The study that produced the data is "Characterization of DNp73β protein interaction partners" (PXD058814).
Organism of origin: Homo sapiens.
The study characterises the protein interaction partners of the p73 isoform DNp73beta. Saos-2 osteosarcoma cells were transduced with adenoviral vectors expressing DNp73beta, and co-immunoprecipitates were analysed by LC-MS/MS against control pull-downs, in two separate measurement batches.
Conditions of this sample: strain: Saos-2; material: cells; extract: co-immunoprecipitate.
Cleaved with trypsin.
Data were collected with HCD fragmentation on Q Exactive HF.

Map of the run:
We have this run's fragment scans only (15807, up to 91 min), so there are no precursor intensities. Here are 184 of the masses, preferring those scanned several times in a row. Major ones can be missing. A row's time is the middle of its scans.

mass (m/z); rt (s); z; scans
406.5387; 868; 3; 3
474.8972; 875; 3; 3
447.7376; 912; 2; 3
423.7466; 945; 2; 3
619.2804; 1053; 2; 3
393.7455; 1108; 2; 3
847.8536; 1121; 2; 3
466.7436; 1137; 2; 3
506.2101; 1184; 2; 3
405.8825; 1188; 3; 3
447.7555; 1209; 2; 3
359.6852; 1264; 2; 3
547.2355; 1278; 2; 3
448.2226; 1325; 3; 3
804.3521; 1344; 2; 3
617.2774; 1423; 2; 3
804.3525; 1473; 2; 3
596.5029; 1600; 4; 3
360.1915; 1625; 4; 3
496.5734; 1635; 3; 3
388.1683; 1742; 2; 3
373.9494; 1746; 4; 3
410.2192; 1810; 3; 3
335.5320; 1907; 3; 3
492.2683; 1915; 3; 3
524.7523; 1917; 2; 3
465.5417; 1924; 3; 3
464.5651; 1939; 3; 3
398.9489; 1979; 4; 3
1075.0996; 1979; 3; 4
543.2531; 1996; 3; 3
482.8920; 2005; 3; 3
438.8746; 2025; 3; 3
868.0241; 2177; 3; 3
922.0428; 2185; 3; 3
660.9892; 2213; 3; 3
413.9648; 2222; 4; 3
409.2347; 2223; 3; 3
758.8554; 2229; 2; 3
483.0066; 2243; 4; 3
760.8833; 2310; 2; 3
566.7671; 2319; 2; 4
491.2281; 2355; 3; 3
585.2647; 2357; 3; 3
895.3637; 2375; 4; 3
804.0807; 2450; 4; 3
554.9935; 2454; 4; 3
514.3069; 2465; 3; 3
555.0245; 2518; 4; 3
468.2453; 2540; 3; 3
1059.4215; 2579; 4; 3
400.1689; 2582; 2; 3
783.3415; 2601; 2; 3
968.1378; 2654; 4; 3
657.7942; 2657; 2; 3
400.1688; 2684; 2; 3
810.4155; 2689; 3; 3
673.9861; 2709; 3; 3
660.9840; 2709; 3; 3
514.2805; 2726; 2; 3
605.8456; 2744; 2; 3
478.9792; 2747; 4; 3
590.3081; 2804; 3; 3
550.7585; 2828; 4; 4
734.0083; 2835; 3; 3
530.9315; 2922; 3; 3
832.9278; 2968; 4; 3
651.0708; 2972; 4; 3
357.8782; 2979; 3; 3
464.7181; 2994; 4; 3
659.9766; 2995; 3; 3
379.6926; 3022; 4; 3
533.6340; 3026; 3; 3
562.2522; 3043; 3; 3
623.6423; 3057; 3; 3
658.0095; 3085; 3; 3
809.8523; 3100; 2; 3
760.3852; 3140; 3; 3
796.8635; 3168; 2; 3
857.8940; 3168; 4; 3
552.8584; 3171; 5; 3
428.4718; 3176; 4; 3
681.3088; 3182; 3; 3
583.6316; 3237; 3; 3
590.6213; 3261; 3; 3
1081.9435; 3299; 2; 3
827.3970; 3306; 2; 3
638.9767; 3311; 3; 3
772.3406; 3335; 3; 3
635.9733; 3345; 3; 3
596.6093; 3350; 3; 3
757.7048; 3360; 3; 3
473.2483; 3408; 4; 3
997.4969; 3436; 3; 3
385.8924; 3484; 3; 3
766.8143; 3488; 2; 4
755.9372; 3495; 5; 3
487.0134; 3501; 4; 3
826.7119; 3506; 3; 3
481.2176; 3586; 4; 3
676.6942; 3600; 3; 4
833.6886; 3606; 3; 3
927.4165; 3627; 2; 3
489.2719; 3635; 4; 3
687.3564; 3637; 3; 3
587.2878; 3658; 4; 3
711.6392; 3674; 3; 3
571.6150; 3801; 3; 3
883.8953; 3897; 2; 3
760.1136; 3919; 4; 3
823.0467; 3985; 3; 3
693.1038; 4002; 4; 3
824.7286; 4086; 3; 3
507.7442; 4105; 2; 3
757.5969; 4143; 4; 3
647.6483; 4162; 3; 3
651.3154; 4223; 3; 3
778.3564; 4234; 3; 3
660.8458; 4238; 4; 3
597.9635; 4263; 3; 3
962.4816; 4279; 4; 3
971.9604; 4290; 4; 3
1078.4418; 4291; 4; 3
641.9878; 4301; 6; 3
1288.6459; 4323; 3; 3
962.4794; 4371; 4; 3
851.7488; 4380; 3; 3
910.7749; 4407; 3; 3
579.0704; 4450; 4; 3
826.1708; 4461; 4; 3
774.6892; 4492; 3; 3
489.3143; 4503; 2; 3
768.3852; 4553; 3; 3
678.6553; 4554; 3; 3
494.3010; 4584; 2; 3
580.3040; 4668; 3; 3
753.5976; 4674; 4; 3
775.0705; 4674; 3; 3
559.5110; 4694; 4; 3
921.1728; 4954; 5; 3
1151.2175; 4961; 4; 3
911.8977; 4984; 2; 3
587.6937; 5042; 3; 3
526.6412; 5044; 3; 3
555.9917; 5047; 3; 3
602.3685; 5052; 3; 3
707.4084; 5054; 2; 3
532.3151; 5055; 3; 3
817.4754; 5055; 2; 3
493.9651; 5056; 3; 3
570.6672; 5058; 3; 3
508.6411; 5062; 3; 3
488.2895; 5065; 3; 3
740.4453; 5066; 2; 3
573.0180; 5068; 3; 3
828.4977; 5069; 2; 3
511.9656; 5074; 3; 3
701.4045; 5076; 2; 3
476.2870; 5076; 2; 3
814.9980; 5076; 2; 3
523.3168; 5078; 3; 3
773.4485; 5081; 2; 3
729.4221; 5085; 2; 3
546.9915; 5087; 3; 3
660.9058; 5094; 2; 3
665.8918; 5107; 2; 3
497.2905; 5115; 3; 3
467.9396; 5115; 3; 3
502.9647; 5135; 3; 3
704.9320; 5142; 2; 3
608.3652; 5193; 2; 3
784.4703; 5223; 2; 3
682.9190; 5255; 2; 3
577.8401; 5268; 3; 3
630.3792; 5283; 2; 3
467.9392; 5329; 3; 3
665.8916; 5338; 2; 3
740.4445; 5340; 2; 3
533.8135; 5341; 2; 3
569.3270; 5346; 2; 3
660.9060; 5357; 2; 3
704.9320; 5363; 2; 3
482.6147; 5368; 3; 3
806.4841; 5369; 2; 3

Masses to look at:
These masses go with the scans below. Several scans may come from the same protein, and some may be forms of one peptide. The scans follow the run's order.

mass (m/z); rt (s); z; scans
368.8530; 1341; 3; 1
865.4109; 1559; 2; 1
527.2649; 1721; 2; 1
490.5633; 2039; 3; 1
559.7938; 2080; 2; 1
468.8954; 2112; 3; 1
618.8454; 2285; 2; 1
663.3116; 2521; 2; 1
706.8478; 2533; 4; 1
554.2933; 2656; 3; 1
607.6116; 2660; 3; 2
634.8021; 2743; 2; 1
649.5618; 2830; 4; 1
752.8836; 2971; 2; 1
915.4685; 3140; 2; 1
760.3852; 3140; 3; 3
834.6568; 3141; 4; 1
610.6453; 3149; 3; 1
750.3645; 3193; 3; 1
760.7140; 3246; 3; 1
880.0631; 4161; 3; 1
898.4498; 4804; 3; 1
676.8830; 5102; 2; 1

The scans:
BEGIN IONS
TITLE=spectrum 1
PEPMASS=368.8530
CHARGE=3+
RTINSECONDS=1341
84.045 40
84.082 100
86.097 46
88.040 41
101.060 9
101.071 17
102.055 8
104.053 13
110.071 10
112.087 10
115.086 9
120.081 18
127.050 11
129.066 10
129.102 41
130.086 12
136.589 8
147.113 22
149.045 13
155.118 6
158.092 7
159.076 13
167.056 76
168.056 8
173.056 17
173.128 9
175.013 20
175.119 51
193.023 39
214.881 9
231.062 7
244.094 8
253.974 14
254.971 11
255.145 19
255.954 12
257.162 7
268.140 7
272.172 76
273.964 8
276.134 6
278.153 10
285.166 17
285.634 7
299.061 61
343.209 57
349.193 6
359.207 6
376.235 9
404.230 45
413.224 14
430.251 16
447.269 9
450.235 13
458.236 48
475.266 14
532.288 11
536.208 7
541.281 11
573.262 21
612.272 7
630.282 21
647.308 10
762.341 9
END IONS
Peptide matches:
  AGNATYPSAPR: 0.90
Matched peaks: 101.07 (a2); 112.09 (R-17 immonium); 129.07 (b2); 136.59 (y2^2+); 158.09 (y1-17); 175.12 (y1); 255.15 (y2-17); 272.17 (y2); 343.21 (y3); 762.34 (b8)
Likely interfering peptide: RQQQLTAMK [z=3] - 147.11 (y1); 278.15 (y2); 285.17 (b2); 349.19 (y3); 413.22 (b3); 450.24 (y4); 541.28 (b4)

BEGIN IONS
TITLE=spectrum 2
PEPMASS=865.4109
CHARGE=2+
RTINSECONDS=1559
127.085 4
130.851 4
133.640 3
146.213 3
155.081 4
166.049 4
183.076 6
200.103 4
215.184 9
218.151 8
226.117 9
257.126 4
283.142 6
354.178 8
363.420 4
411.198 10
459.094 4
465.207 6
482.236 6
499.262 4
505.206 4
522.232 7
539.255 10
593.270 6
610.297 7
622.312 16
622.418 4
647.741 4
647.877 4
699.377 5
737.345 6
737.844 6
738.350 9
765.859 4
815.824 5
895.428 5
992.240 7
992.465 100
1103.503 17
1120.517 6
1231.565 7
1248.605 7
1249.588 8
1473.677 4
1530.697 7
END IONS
Peptide matches:
  AQGPQQQPGSEGPSYAK: 0.99
Matched peaks: 127.09 (internal-GP-28); 155.08 (internal-GP); 183.08 (b2-17); 200.10 (b2); 218.15 (y2); 226.12 (internal-PQ); 257.13 (b3); 283.14 (internal-QGP); 354.18 (b4); 411.20 (internal-QGPQ); 465.21 (b5-17); 482.24 (b5); 593.27 (b6-17); 610.30 (b6); 622.31 (y6); 737.35 (y14^2+); 737.84 (y14^2+ M+1); 738.35 (b7); 765.86 (y15^2+); 895.43 (y9); 992.47 (y10); 1103.50 (y11-17); 1120.52 (y11); 1231.57 (y12-17); 1248.61 (y12); 1473.68 (y14); 1530.70 (y15)

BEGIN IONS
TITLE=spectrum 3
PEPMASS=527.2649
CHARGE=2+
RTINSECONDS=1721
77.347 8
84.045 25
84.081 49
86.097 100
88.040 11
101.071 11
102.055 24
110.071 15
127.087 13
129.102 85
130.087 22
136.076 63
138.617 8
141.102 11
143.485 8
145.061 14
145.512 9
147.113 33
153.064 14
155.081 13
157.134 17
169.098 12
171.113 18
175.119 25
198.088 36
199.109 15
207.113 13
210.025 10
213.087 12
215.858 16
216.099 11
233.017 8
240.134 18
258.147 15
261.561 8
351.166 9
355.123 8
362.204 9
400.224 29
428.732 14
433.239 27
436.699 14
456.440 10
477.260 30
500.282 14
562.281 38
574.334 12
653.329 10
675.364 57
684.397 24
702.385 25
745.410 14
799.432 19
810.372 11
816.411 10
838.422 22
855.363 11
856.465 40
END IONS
Peptide matches:
  GSAYLEAGGTK: 0.99
Matched peaks: 84.05 (E-18 immonium); 84.08 (K-17 immonium); 86.10 (L/I immonium); 102.06 (E immonium); 129.10 (y1-18); 130.09 (y1-17); 136.08 (Y immonium); 145.06 (b2); 147.11 (y1); 198.09 (b3-18); 216.10 (b3); 362.20 (y4); 433.24 (y5); 562.28 (y6); 675.36 (y7); 838.42 (y8)

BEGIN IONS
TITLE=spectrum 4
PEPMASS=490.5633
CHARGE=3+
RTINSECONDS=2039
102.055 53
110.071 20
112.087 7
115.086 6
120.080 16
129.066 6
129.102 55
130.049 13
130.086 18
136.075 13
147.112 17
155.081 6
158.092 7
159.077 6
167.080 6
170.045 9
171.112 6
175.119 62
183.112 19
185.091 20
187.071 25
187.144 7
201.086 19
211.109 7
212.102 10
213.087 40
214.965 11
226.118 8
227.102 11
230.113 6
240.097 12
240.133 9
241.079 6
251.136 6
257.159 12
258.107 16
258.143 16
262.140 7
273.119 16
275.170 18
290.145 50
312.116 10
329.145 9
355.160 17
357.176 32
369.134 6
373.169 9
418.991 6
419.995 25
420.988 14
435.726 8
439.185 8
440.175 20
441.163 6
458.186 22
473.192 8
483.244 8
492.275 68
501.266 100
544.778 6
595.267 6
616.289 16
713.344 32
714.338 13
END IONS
Peptide matches:
  QEAELGEPDPEQK: 0.99
Matched peaks: 102.06 (E immonium); 129.10 (y1-18); 130.09 (y1-17); 147.11 (y1); 230.11 (a2); 240.10 (b2-18); 241.08 (b2-17); 251.14 (y4^2+); 257.16 (y2-18); 258.11 (b2); 258.14 (y2-17); 275.17 (y2); 312.12 (b3-17); 329.15 (b3); 355.16 (internal-PEQ); 357.18 (y6^2+); 440.18 (b4-18); 441.16 (b4-17); 458.19 (b4); 501.27 (y4); 616.29 (y5); 713.34 (y6)

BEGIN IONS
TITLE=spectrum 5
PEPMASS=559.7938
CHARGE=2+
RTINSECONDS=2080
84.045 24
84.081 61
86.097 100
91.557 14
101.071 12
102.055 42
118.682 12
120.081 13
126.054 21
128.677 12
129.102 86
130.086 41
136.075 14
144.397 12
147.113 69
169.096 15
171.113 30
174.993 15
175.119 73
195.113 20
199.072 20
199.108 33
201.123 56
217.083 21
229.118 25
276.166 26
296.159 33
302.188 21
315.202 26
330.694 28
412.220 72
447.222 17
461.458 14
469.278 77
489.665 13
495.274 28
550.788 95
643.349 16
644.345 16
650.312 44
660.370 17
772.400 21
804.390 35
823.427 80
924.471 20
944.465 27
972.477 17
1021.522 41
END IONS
Peptide matches:
  PPTPQEPGPAK: 0.99
Matched peaks: 84.05 (E-18 immonium); 84.08 (K-17 immonium); 101.07 (Q immonium); 102.06 (E immonium); 129.10 (y1-18); 130.09 (y1-17); 147.11 (y1); 169.10 (internal-PA); 171.11 (internal-PT-28); 195.11 (b2); 199.11 (internal-PT); 201.12 (y2-17); 296.16 (b3); 315.20 (y3); 412.22 (y8^2+); 469.28 (y5); 550.79 (parent-18^2+); 650.31 (b6); 804.39 (b8); 823.43 (y8); 924.47 (y9); 972.48 (b10); 1021.52 (y10)

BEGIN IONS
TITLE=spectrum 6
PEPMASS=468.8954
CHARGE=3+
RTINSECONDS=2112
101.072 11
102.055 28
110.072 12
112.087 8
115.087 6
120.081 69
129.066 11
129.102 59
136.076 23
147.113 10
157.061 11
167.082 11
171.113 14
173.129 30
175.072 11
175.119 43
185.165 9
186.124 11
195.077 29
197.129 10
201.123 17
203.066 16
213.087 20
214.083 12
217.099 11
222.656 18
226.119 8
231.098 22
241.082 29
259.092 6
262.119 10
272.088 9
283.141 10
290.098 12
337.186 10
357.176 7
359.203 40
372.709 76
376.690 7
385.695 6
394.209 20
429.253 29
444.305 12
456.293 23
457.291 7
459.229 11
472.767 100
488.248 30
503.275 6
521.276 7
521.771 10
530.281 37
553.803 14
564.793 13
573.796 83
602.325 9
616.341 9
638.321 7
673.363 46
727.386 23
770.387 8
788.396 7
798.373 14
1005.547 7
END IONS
Peptide matches:
  EESDSLGQDLRR: 0.99
Matched peaks: 101.07 (Q immonium); 102.06 (a1); 112.09 (R-17 immonium); 171.11 (internal-LG); 173.13 (internal-SL-28); 175.07 (internal-SD-28); 175.12 (y1); 201.12 (internal-SL); 203.07 (internal-SD); 222.66 (y3^2+); 231.10 (a2); 241.08 (b2-18); 259.09 (b2); 272.09 (internal-SDS-18); 290.10 (internal-SDS); 357.18 (internal-QDL); 372.71 (y6^2+); 429.25 (y7^2+); 444.31 (y3); 472.77 (y8^2+); 521.28 (y9-18^2+); 521.77 (y9-17^2+); 530.28 (y9^2+); 564.79 (y10-18^2+); 573.80 (y10^2+); 638.32 (y11^2+); 727.39 (y6-17)

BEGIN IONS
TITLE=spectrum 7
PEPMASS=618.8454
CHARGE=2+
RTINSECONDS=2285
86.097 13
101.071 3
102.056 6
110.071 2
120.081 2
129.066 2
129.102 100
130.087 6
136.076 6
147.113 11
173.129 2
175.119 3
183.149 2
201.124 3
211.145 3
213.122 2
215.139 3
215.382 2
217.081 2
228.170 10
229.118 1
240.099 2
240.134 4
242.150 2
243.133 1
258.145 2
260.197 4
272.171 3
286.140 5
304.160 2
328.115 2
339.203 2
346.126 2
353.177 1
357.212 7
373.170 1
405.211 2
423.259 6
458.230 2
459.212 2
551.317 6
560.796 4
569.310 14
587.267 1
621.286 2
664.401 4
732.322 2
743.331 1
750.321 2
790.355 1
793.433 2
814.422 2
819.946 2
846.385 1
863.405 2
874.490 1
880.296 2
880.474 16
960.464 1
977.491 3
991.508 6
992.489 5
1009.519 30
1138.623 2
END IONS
Peptide matches:
  VKESEIQYLK: 0.99
Matched peaks: 86.10 (L/I immonium); 101.07 (Q immonium); 102.06 (E immonium); 129.10 (y1-18); 130.09 (y1-17); 136.08 (Y immonium); 147.11 (y1); 211.15 (b2-17); 215.14 (internal-EI-28); 217.08 (internal-ES); 228.17 (b2); 240.13 (internal-KE-18); 242.15 (internal-IQ); 243.13 (internal-EI); 258.15 (internal-KE); 260.20 (y2); 328.12 (internal-ESE-18); 339.20 (b3-18); 346.13 (internal-ESE); 357.21 (b3); 405.21 (internal-IQY); 423.26 (y3); 551.32 (y4); 560.80 (y9-17^2+); 569.31 (y9^2+); 664.40 (y5); 814.42 (b7); 880.47 (y7); 960.46 (b8-17); 977.49 (b8); 991.51 (y8-18); 992.49 (y8-17); 1009.52 (y8)

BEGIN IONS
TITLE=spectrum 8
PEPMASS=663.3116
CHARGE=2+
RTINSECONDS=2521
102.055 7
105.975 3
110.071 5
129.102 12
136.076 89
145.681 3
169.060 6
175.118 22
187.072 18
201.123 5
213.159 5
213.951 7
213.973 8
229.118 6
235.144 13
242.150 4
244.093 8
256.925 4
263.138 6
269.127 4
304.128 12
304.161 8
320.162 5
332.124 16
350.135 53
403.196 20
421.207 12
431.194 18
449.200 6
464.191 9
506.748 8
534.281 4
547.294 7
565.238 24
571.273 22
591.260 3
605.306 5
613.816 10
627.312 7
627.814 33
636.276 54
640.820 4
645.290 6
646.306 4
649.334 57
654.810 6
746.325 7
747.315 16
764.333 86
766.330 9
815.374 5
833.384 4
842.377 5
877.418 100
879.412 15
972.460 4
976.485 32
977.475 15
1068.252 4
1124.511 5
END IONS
Peptide matches:
  EGYVLQATC(cam)ER: 0.99
Matched peaks: 102.06 (a1); 136.08 (Y immonium); 169.06 (b2-18); 175.12 (y1); 187.07 (b2); 213.16 (internal-VL); 235.14 (internal-YV-28); 242.15 (internal-LQ); 263.14 (internal-YV); 304.16 (y2); 320.16 (internal-GYV); 332.12 (b3-18); 350.14 (b3); 421.21 (a4); 431.19 (b4-18); 449.20 (b4); 464.19 (y3); 565.24 (y4); 636.28 (y5); 746.33 (y6-18); 764.33 (y6); 877.42 (y7); 976.49 (y8)

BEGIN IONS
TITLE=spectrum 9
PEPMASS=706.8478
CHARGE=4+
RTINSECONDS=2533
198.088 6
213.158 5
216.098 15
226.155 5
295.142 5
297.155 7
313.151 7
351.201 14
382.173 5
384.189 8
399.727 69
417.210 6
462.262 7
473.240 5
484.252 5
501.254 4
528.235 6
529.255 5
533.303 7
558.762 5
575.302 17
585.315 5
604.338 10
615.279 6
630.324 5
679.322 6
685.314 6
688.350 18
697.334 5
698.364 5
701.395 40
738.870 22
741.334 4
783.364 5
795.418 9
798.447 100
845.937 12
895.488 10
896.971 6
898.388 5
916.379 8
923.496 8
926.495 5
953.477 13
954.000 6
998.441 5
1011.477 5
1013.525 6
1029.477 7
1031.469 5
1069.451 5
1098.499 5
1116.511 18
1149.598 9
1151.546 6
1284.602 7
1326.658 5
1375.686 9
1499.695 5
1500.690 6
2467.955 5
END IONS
Peptide matches:
  TKDQPDGSSLSPAQSPSQSQPPAASSLR: 0.90
Matched peaks: 198.09 (internal-QS-18); 216.10 (internal-QS); 295.14 (internal-QSP-18); 297.16 (internal-PAQ); 313.15 (internal-QSP); 351.20 (y7^2+); 384.19 (internal-SPAQ); 399.73 (y8^2+); 462.26 (y4); 473.24 (b4); 533.30 (y5); 558.76 (b11^2+); 604.34 (y6); 685.31 (b6); 701.40 (y7); 741.33 (b15-18^2+); 798.45 (y8); 845.94 (y17-18^2+); 898.39 (b9-18); 926.50 (y9); 1011.48 (b10-18); 1013.53 (y10); 1029.48 (b10); 1098.50 (b11-18); 1116.51 (b11); 1284.60 (b13); 1499.70 (b15); 1500.69 (b15 M+1)

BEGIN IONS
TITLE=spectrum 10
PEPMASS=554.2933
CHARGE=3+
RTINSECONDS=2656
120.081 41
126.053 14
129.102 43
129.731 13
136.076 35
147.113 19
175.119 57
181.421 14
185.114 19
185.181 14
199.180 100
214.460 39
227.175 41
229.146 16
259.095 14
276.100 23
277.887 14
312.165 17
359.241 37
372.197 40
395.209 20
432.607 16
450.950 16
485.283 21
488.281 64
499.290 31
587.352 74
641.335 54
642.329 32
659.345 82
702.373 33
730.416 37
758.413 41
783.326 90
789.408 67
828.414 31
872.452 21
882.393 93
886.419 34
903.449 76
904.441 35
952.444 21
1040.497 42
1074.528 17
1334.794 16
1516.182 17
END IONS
Peptide matches:
  RSQISSVNSDVEALR: 0.99
Matched peaks: 175.12 (y1); 359.24 (y3); 372.20 (b3); 395.21 (y7^2+); 485.28 (b4); 488.28 (y4); 587.35 (y5); 641.34 (b6-18); 642.33 (b6-17); 659.35 (b6); 702.37 (y6); 730.42 (a7); 758.41 (b7); 789.41 (y7); 872.45 (b8); 886.42 (y8-17); 903.45 (y8); 1074.53 (b10)

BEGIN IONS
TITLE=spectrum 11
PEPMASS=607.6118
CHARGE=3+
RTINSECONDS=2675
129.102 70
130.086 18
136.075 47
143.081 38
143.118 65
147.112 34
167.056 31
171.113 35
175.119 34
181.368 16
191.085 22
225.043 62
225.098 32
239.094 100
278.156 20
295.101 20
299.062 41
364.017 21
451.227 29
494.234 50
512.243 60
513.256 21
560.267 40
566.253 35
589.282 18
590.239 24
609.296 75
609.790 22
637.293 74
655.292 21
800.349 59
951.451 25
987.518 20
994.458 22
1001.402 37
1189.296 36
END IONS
Peptide matches:
  SHSSLPPNNSYADFER: 0.99
Matched peaks: 136.08 (Y immonium); 175.12 (y1); 225.10 (b2); 451.23 (y3); 494.23 (b5-18); 512.24 (b5); 566.25 (y4); 609.30 (b6); 637.29 (y5); 655.29 (y11^2+); 800.35 (y6)

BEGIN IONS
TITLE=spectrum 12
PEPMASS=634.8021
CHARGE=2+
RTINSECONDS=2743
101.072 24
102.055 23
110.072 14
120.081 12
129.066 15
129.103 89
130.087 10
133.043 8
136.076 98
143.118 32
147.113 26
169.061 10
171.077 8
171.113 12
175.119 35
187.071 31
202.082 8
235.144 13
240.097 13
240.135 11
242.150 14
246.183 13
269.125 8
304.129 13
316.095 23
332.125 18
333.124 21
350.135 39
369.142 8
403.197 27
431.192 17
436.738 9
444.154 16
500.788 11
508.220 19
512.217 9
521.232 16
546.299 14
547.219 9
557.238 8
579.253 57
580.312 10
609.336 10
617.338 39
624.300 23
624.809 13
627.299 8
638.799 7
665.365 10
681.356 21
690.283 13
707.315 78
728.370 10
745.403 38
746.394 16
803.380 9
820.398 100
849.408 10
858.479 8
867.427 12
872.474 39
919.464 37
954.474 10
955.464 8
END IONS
Relative to scan 8, this peptide measures about 57.02 Da lighter. Shared peaks include that scan's b2, b3 and y1. Moved by the same mass: that scan's y4 to 508.22, y5 to 579.25, y6 to 707.32, y7 to 820.40, y8 to 919.46.
Peptide matches:
  EGYVLQATCER: 0.99
Matched peaks: 101.07 (Q immonium); 102.06 (a1); 136.08 (Y immonium); 169.06 (b2-18); 175.12 (y1); 187.07 (b2); 242.15 (internal-LQ); 332.13 (b3-18); 350.14 (b3); 431.19 (b4-18); 508.22 (y4); 579.25 (y5); 690.28 (y6-17); 707.32 (y6); 803.38 (y7-17); 820.40 (y7); 919.46 (y8)

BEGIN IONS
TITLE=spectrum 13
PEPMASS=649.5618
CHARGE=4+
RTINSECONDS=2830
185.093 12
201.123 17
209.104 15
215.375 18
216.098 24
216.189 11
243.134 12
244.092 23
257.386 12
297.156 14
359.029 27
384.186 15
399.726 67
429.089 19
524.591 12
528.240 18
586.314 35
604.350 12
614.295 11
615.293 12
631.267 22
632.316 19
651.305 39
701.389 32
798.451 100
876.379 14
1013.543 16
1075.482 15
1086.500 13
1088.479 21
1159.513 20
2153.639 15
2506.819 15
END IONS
Compared with scan 9, this peptide measures about 229.14 Da lighter. Recurring here: scan 9's y6, y7, y8, y8^2+ and y10. Shifted by that mass: that scan's b4 to 244.09 (b2 here).
Peptide matches:
  DQPDGSSLSPAQSPSQSQPPAASSLR: 0.60
Matched peaks: 216.10 (a2); 244.09 (b2); 297.16 (internal-PAQ); 384.19 (internal-SPAQ); 399.73 (y8^2+); 528.24 (internal-PSQSQ); 604.35 (y6); 701.39 (y7); 798.45 (y8); 1013.54 (y10)

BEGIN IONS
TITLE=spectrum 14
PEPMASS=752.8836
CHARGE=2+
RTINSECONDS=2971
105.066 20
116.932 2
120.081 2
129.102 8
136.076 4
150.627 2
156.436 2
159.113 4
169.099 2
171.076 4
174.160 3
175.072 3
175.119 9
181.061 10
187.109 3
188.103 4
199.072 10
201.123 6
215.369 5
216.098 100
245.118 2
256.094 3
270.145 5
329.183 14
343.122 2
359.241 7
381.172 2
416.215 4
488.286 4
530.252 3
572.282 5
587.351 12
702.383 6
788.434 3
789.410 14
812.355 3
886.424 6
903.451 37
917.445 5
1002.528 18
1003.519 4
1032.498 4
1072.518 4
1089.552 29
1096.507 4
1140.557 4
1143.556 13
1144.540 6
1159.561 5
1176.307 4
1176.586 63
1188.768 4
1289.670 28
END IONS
Against scan 10, the neutral mass is about 156.11 Da lighter. Recurring here: scan 10's y1, y3, y4, y5, y6, y7 and y8. Moved by the same mass: scan 10's b3 to 216.10 (b2 here), b4 to 329.18 (b3 here).
Peptide matches:
  SQISSVNSDVEALR: 0.99
Matched peaks: 159.11 (internal-SV-28); 175.07 (internal-SS); 175.12 (y1); 187.11 (internal-SV); 188.10 (a2); 199.07 (b2-17); 201.12 (internal-IS); 216.10 (b2); 329.18 (b3); 359.24 (y3); 416.22 (b4); 488.29 (y4); 587.35 (y5); 702.38 (y6); 789.41 (y7); 886.42 (y8-17); 903.45 (y8); 1002.53 (y9); 1072.52 (y10-17); 1089.55 (y10); 1159.56 (y11-17); 1176.59 (y11); 1289.67 (y12)

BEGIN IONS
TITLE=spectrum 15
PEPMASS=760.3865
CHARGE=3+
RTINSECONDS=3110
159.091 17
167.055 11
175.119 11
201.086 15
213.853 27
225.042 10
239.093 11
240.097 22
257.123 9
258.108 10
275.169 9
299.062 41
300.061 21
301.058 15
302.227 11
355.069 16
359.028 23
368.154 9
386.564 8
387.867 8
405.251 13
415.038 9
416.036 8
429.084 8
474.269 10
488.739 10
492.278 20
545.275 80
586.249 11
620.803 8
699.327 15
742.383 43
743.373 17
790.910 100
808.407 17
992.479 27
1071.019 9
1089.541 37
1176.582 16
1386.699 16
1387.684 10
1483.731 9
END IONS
Peptide matches:
  AEEQQLPPPLSPPSPSTPNHR: 0.99
Matched peaks: 175.12 (y1); 201.09 (b2); 240.10 (internal-EQ-18); 257.12 (internal-QQ); 258.11 (internal-EQ); 405.25 (internal-LPPP); 492.28 (internal-PPPLS); 545.28 (y10^2+); 586.25 (b5); 699.33 (b6); 742.38 (y14^2+); 790.91 (y15^2+); 808.41 (y7); 992.48 (y9); 1089.54 (y10); 1176.58 (y11); 1386.70 (y13)

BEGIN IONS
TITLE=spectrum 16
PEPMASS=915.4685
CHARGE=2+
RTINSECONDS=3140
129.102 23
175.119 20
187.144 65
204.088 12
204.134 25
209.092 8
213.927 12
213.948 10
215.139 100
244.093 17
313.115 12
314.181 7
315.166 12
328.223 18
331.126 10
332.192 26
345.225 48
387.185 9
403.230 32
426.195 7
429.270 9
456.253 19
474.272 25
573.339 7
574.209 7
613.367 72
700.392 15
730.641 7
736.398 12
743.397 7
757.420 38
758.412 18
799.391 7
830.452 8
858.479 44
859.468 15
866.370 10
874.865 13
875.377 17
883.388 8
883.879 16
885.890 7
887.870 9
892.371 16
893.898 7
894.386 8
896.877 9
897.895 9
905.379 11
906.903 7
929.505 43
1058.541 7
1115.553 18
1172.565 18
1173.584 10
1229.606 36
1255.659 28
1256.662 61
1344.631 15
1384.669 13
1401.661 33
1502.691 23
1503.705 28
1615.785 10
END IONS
Peptide matches:
  TLLTGDGGGEATGSPLAQGK: 0.99
Matched peaks: 129.10 (y1-18); 187.14 (a2); 204.13 (y2); 215.14 (b2); 244.09 (internal-GGE); 314.18 (y3-18); 315.17 (y3-17); 328.22 (b3); 331.13 (internal-TGDG); 332.19 (y3); 387.19 (internal-LTGD); 403.23 (y4); 429.27 (b4); 456.25 (y10-18^2+); 613.37 (y6); 700.39 (y7); 757.42 (y8); 799.39 (y18-18^2+); 929.51 (y10); 1058.54 (y11); 1229.61 (y14); 1344.63 (y15); 1401.66 (y16); 1502.69 (y17); 1503.71 (y17 M+1); 1615.79 (y18)

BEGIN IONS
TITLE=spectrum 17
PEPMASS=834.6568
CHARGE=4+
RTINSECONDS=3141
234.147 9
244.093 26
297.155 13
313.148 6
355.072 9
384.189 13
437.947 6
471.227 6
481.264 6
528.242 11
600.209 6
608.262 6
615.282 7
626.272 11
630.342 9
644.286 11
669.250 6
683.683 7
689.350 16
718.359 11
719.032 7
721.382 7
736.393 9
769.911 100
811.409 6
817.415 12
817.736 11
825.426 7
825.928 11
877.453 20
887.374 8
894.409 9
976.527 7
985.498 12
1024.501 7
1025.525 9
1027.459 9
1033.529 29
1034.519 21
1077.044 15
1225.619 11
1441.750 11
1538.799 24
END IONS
Peptide matches:
  DQPDGSSLSPAQSPSQSQPPAASSLREPGLESK: 0.90
Matched peaks: 234.15 (y2); 244.09 (b2); 297.16 (internal-PAQ); 313.15 (a3); 384.19 (internal-SPAQ); 481.26 (y14^3+); 528.24 (internal-PSQSQ); 630.34 (y6); 669.25 (b7-18); 689.35 (y20^3+); 718.36 (y21^3+); 721.38 (y14^2+); 769.91 (y15^2+); 825.43 (y16-17^2+); 825.93 (y16-17^2+ M+1); 877.45 (y17^2+); 887.37 (b9); 1033.53 (y20^2+); 1077.04 (y21^2+); 1441.75 (y14); 1538.80 (y15)

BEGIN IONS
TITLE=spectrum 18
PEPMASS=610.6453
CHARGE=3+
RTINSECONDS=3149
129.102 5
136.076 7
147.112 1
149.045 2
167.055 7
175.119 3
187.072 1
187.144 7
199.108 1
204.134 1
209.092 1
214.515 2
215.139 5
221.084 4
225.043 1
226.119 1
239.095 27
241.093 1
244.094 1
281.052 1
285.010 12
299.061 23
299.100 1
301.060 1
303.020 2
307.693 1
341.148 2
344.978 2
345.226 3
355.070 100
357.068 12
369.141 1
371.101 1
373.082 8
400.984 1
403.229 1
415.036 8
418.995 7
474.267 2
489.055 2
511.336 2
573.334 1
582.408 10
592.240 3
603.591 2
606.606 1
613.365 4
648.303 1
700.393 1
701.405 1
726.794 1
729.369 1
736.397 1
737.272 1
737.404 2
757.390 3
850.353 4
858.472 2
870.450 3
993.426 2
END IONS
The same neutral mass as scan 16, at another charge and at about the same time. The peaks in common include that scan's b2, y2, y4, y6 and y7.
Peptide matches:
  TLLTGDGGGEATGSPLAQGK: 0.90
Matched peaks: 129.10 (y1-18); 147.11 (y1); 187.14 (a2); 204.13 (y2); 215.14 (b2); 403.23 (y4); 613.37 (y6); 700.39 (y7); 858.47 (y9)

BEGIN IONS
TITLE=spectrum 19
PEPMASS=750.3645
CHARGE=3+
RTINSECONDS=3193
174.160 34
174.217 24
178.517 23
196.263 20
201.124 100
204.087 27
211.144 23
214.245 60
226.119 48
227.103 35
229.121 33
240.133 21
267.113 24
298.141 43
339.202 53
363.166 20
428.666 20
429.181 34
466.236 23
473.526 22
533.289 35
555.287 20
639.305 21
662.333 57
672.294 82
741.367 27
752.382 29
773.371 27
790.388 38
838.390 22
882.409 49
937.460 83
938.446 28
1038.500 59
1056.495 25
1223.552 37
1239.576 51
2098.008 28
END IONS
Peptide matches:
  DKPEAMPLQSNTFQEGTEVK: 0.90
Matched peaks: 226.12 (b2-18); 227.10 (b2-17); 339.20 (internal-PLQ); 363.17 (internal-NTF); 533.29 (y5); 662.33 (y6); 672.29 (b6); 773.37 (y7-17); 790.39 (y7); 937.46 (y8); 1038.50 (y9); 1239.58 (y11)

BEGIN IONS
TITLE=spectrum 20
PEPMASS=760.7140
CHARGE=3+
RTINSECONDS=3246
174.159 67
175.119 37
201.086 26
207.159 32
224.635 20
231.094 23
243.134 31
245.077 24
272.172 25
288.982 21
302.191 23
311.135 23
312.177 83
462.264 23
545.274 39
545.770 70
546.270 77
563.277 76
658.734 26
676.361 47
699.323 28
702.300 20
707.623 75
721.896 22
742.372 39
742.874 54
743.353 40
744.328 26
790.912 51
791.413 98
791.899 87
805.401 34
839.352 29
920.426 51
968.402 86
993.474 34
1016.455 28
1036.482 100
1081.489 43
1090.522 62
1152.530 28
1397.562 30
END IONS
Relative to scan 15, this peptide measures about 0.98 Da heavier. Recurring here: scan 15's b2, b6 and y1. Shifted by that mass, divided by the ion's charge: that scan's y9 to 993.47, y10 to 1090.52, y10^2+ to 545.77, y14^2+ to 742.87, y15^2+ to 791.41.
Peptide matches:
  AEEQQLPPPLSPPSPSTPN(deam)HR: 0.85
Matched peaks: 175.12 (y1); 201.09 (b2); 312.18 (y2); 545.77 (y10^2+); 546.27 (y10^2+ M+1); 699.32 (b6); 742.87 (y14^2+); 791.41 (y15^2+); 993.47 (y9); 1090.52 (y10)

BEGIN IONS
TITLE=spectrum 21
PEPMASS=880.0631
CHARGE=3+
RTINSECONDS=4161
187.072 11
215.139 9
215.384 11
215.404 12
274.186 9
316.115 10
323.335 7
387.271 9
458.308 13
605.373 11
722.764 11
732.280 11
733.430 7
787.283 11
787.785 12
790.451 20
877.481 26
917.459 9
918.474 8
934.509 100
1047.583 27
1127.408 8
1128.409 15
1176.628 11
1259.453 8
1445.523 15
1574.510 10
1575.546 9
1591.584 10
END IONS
Peptide matches:
  QEDVEDHYEMGEELGSGQFAIVR: 0.90
Matched peaks: 187.07 (internal-GE); 274.19 (y2); 387.27 (y3); 458.31 (y4); 605.37 (y5); 722.76 (b12-18^2+); 733.43 (y6); 787.28 (b13-18^2+); 787.79 (b13-17^2+); 790.45 (y7); 877.48 (y8); 934.51 (y9); 1047.58 (y10); 1127.41 (b9-18); 1128.41 (b9-17); 1176.63 (y11); 1259.45 (b10-17); 1445.52 (b12-17); 1591.58 (b13)

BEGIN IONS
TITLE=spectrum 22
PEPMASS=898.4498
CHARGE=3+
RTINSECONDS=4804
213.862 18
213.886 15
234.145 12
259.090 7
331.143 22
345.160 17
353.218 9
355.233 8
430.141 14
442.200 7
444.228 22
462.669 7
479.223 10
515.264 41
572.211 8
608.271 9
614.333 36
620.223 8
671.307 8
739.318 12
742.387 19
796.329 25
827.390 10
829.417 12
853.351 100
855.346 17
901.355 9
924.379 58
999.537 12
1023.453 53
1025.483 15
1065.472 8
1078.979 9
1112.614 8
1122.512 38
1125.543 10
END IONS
Peptide matches:
  AVC(cam)LAVQSIGIGDSSIVVAGGMENMSK: 0.99
Matched peaks: 234.15 (y2); 331.14 (b3); 345.16 (internal-C(cam)LA); 444.23 (b4); 479.22 (y4); 515.26 (b5); 608.27 (y5); 614.33 (b6); 739.32 (y6); 742.39 (b7); 796.33 (y7); 829.42 (b8); 853.35 (y8); 924.38 (y9); 999.54 (b10); 1023.45 (y10); 1112.61 (b11); 1122.51 (y11); 1125.54 (y23^2+)

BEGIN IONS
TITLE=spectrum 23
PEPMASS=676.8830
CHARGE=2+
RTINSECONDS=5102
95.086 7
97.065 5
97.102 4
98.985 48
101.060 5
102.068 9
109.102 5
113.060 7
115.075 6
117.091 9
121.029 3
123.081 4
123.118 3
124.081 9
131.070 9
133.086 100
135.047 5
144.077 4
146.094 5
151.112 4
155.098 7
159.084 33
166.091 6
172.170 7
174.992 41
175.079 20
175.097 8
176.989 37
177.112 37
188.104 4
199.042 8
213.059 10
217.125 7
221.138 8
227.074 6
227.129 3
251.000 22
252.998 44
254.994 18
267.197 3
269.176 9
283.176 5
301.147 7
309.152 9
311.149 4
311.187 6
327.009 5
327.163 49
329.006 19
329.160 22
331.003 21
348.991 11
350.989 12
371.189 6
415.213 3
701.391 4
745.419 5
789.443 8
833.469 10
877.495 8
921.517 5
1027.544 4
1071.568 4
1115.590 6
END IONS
Peptide matches: unknown

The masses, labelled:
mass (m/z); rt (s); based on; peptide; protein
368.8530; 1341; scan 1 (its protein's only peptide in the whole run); AGNATYPSAPR; CIMAP1B (rests on one peptide)
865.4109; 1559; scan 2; AQGPQQQPGSEGPSYAK; TIMM50
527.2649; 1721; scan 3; GSAYLEAGGTK; EXOSC6
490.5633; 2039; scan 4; QEAELGEPDPEQK; MPRIP
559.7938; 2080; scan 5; PPTPQEPGPAK; MPRIP
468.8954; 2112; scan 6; EESDSLGQDLRR; DAPK3
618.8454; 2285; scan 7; VKESEIQYLK; MPRIP
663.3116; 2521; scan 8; EGYVLQATC(cam)ER; MPRIP
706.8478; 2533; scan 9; TKDQPDGSSLSPAQSPSQSQPPAASSLR; MPRIP
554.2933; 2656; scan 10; RSQISSVNSDVEALR; MPRIP
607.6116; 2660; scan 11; SHSSLPPNNSYADFER; DAPK3
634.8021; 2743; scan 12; EGYVLQATCER; MPRIP
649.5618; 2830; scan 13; DQPDGSSLSPAQSPSQSQPPAASSLR (uncertain); MPRIP, if the peptide is right
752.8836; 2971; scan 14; SQISSVNSDVEALR; MPRIP
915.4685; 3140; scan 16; TLLTGDGGGEATGSPLAQGK; MPRIP
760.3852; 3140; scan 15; AEEQQLPPPLSPPSPSTPNHR; MPRIP
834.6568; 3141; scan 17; DQPDGSSLSPAQSPSQSQPPAASSLREPGLESK; MPRIP
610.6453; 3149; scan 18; TLLTGDGGGEATGSPLAQGK; MPRIP
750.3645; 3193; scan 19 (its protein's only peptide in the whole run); DKPEAMPLQSNTFQEGTEVK; PWWP2A (rests on one peptide)
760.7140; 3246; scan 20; AEEQQLPPPLSPPSPSTPN(deam)HR; MPRIP
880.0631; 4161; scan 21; QEDVEDHYEMGEELGSGQFAIVR; DAPK3
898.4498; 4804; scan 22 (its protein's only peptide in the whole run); AVC(cam)LAVQSIGIGDSSIVVAGGMENMSK; ACAT2 (rests on one peptide)
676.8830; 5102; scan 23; unknown; -

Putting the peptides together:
- Scans 4, 5, 7, 8, 9, 10, 12, 14, 15, 16, 17, 18 and 20: 10 peptides of Myosin phosphatase Rho-interacting protein (MPRIP, Q6WCQ1). These scans cover residues 164-174, 210-244, 279-299, 515-527, 716-726, 792-806, 878-897 and 908-917 of its 1025 residues. Scan 13 may belong here too.
- Scans 6, 11 and 21: 3 peptides of Death-associated protein kinase 3 (DAPK3, O43293). These scans cover residues 6-28, 309-324 and 369-380 of its 454 residues.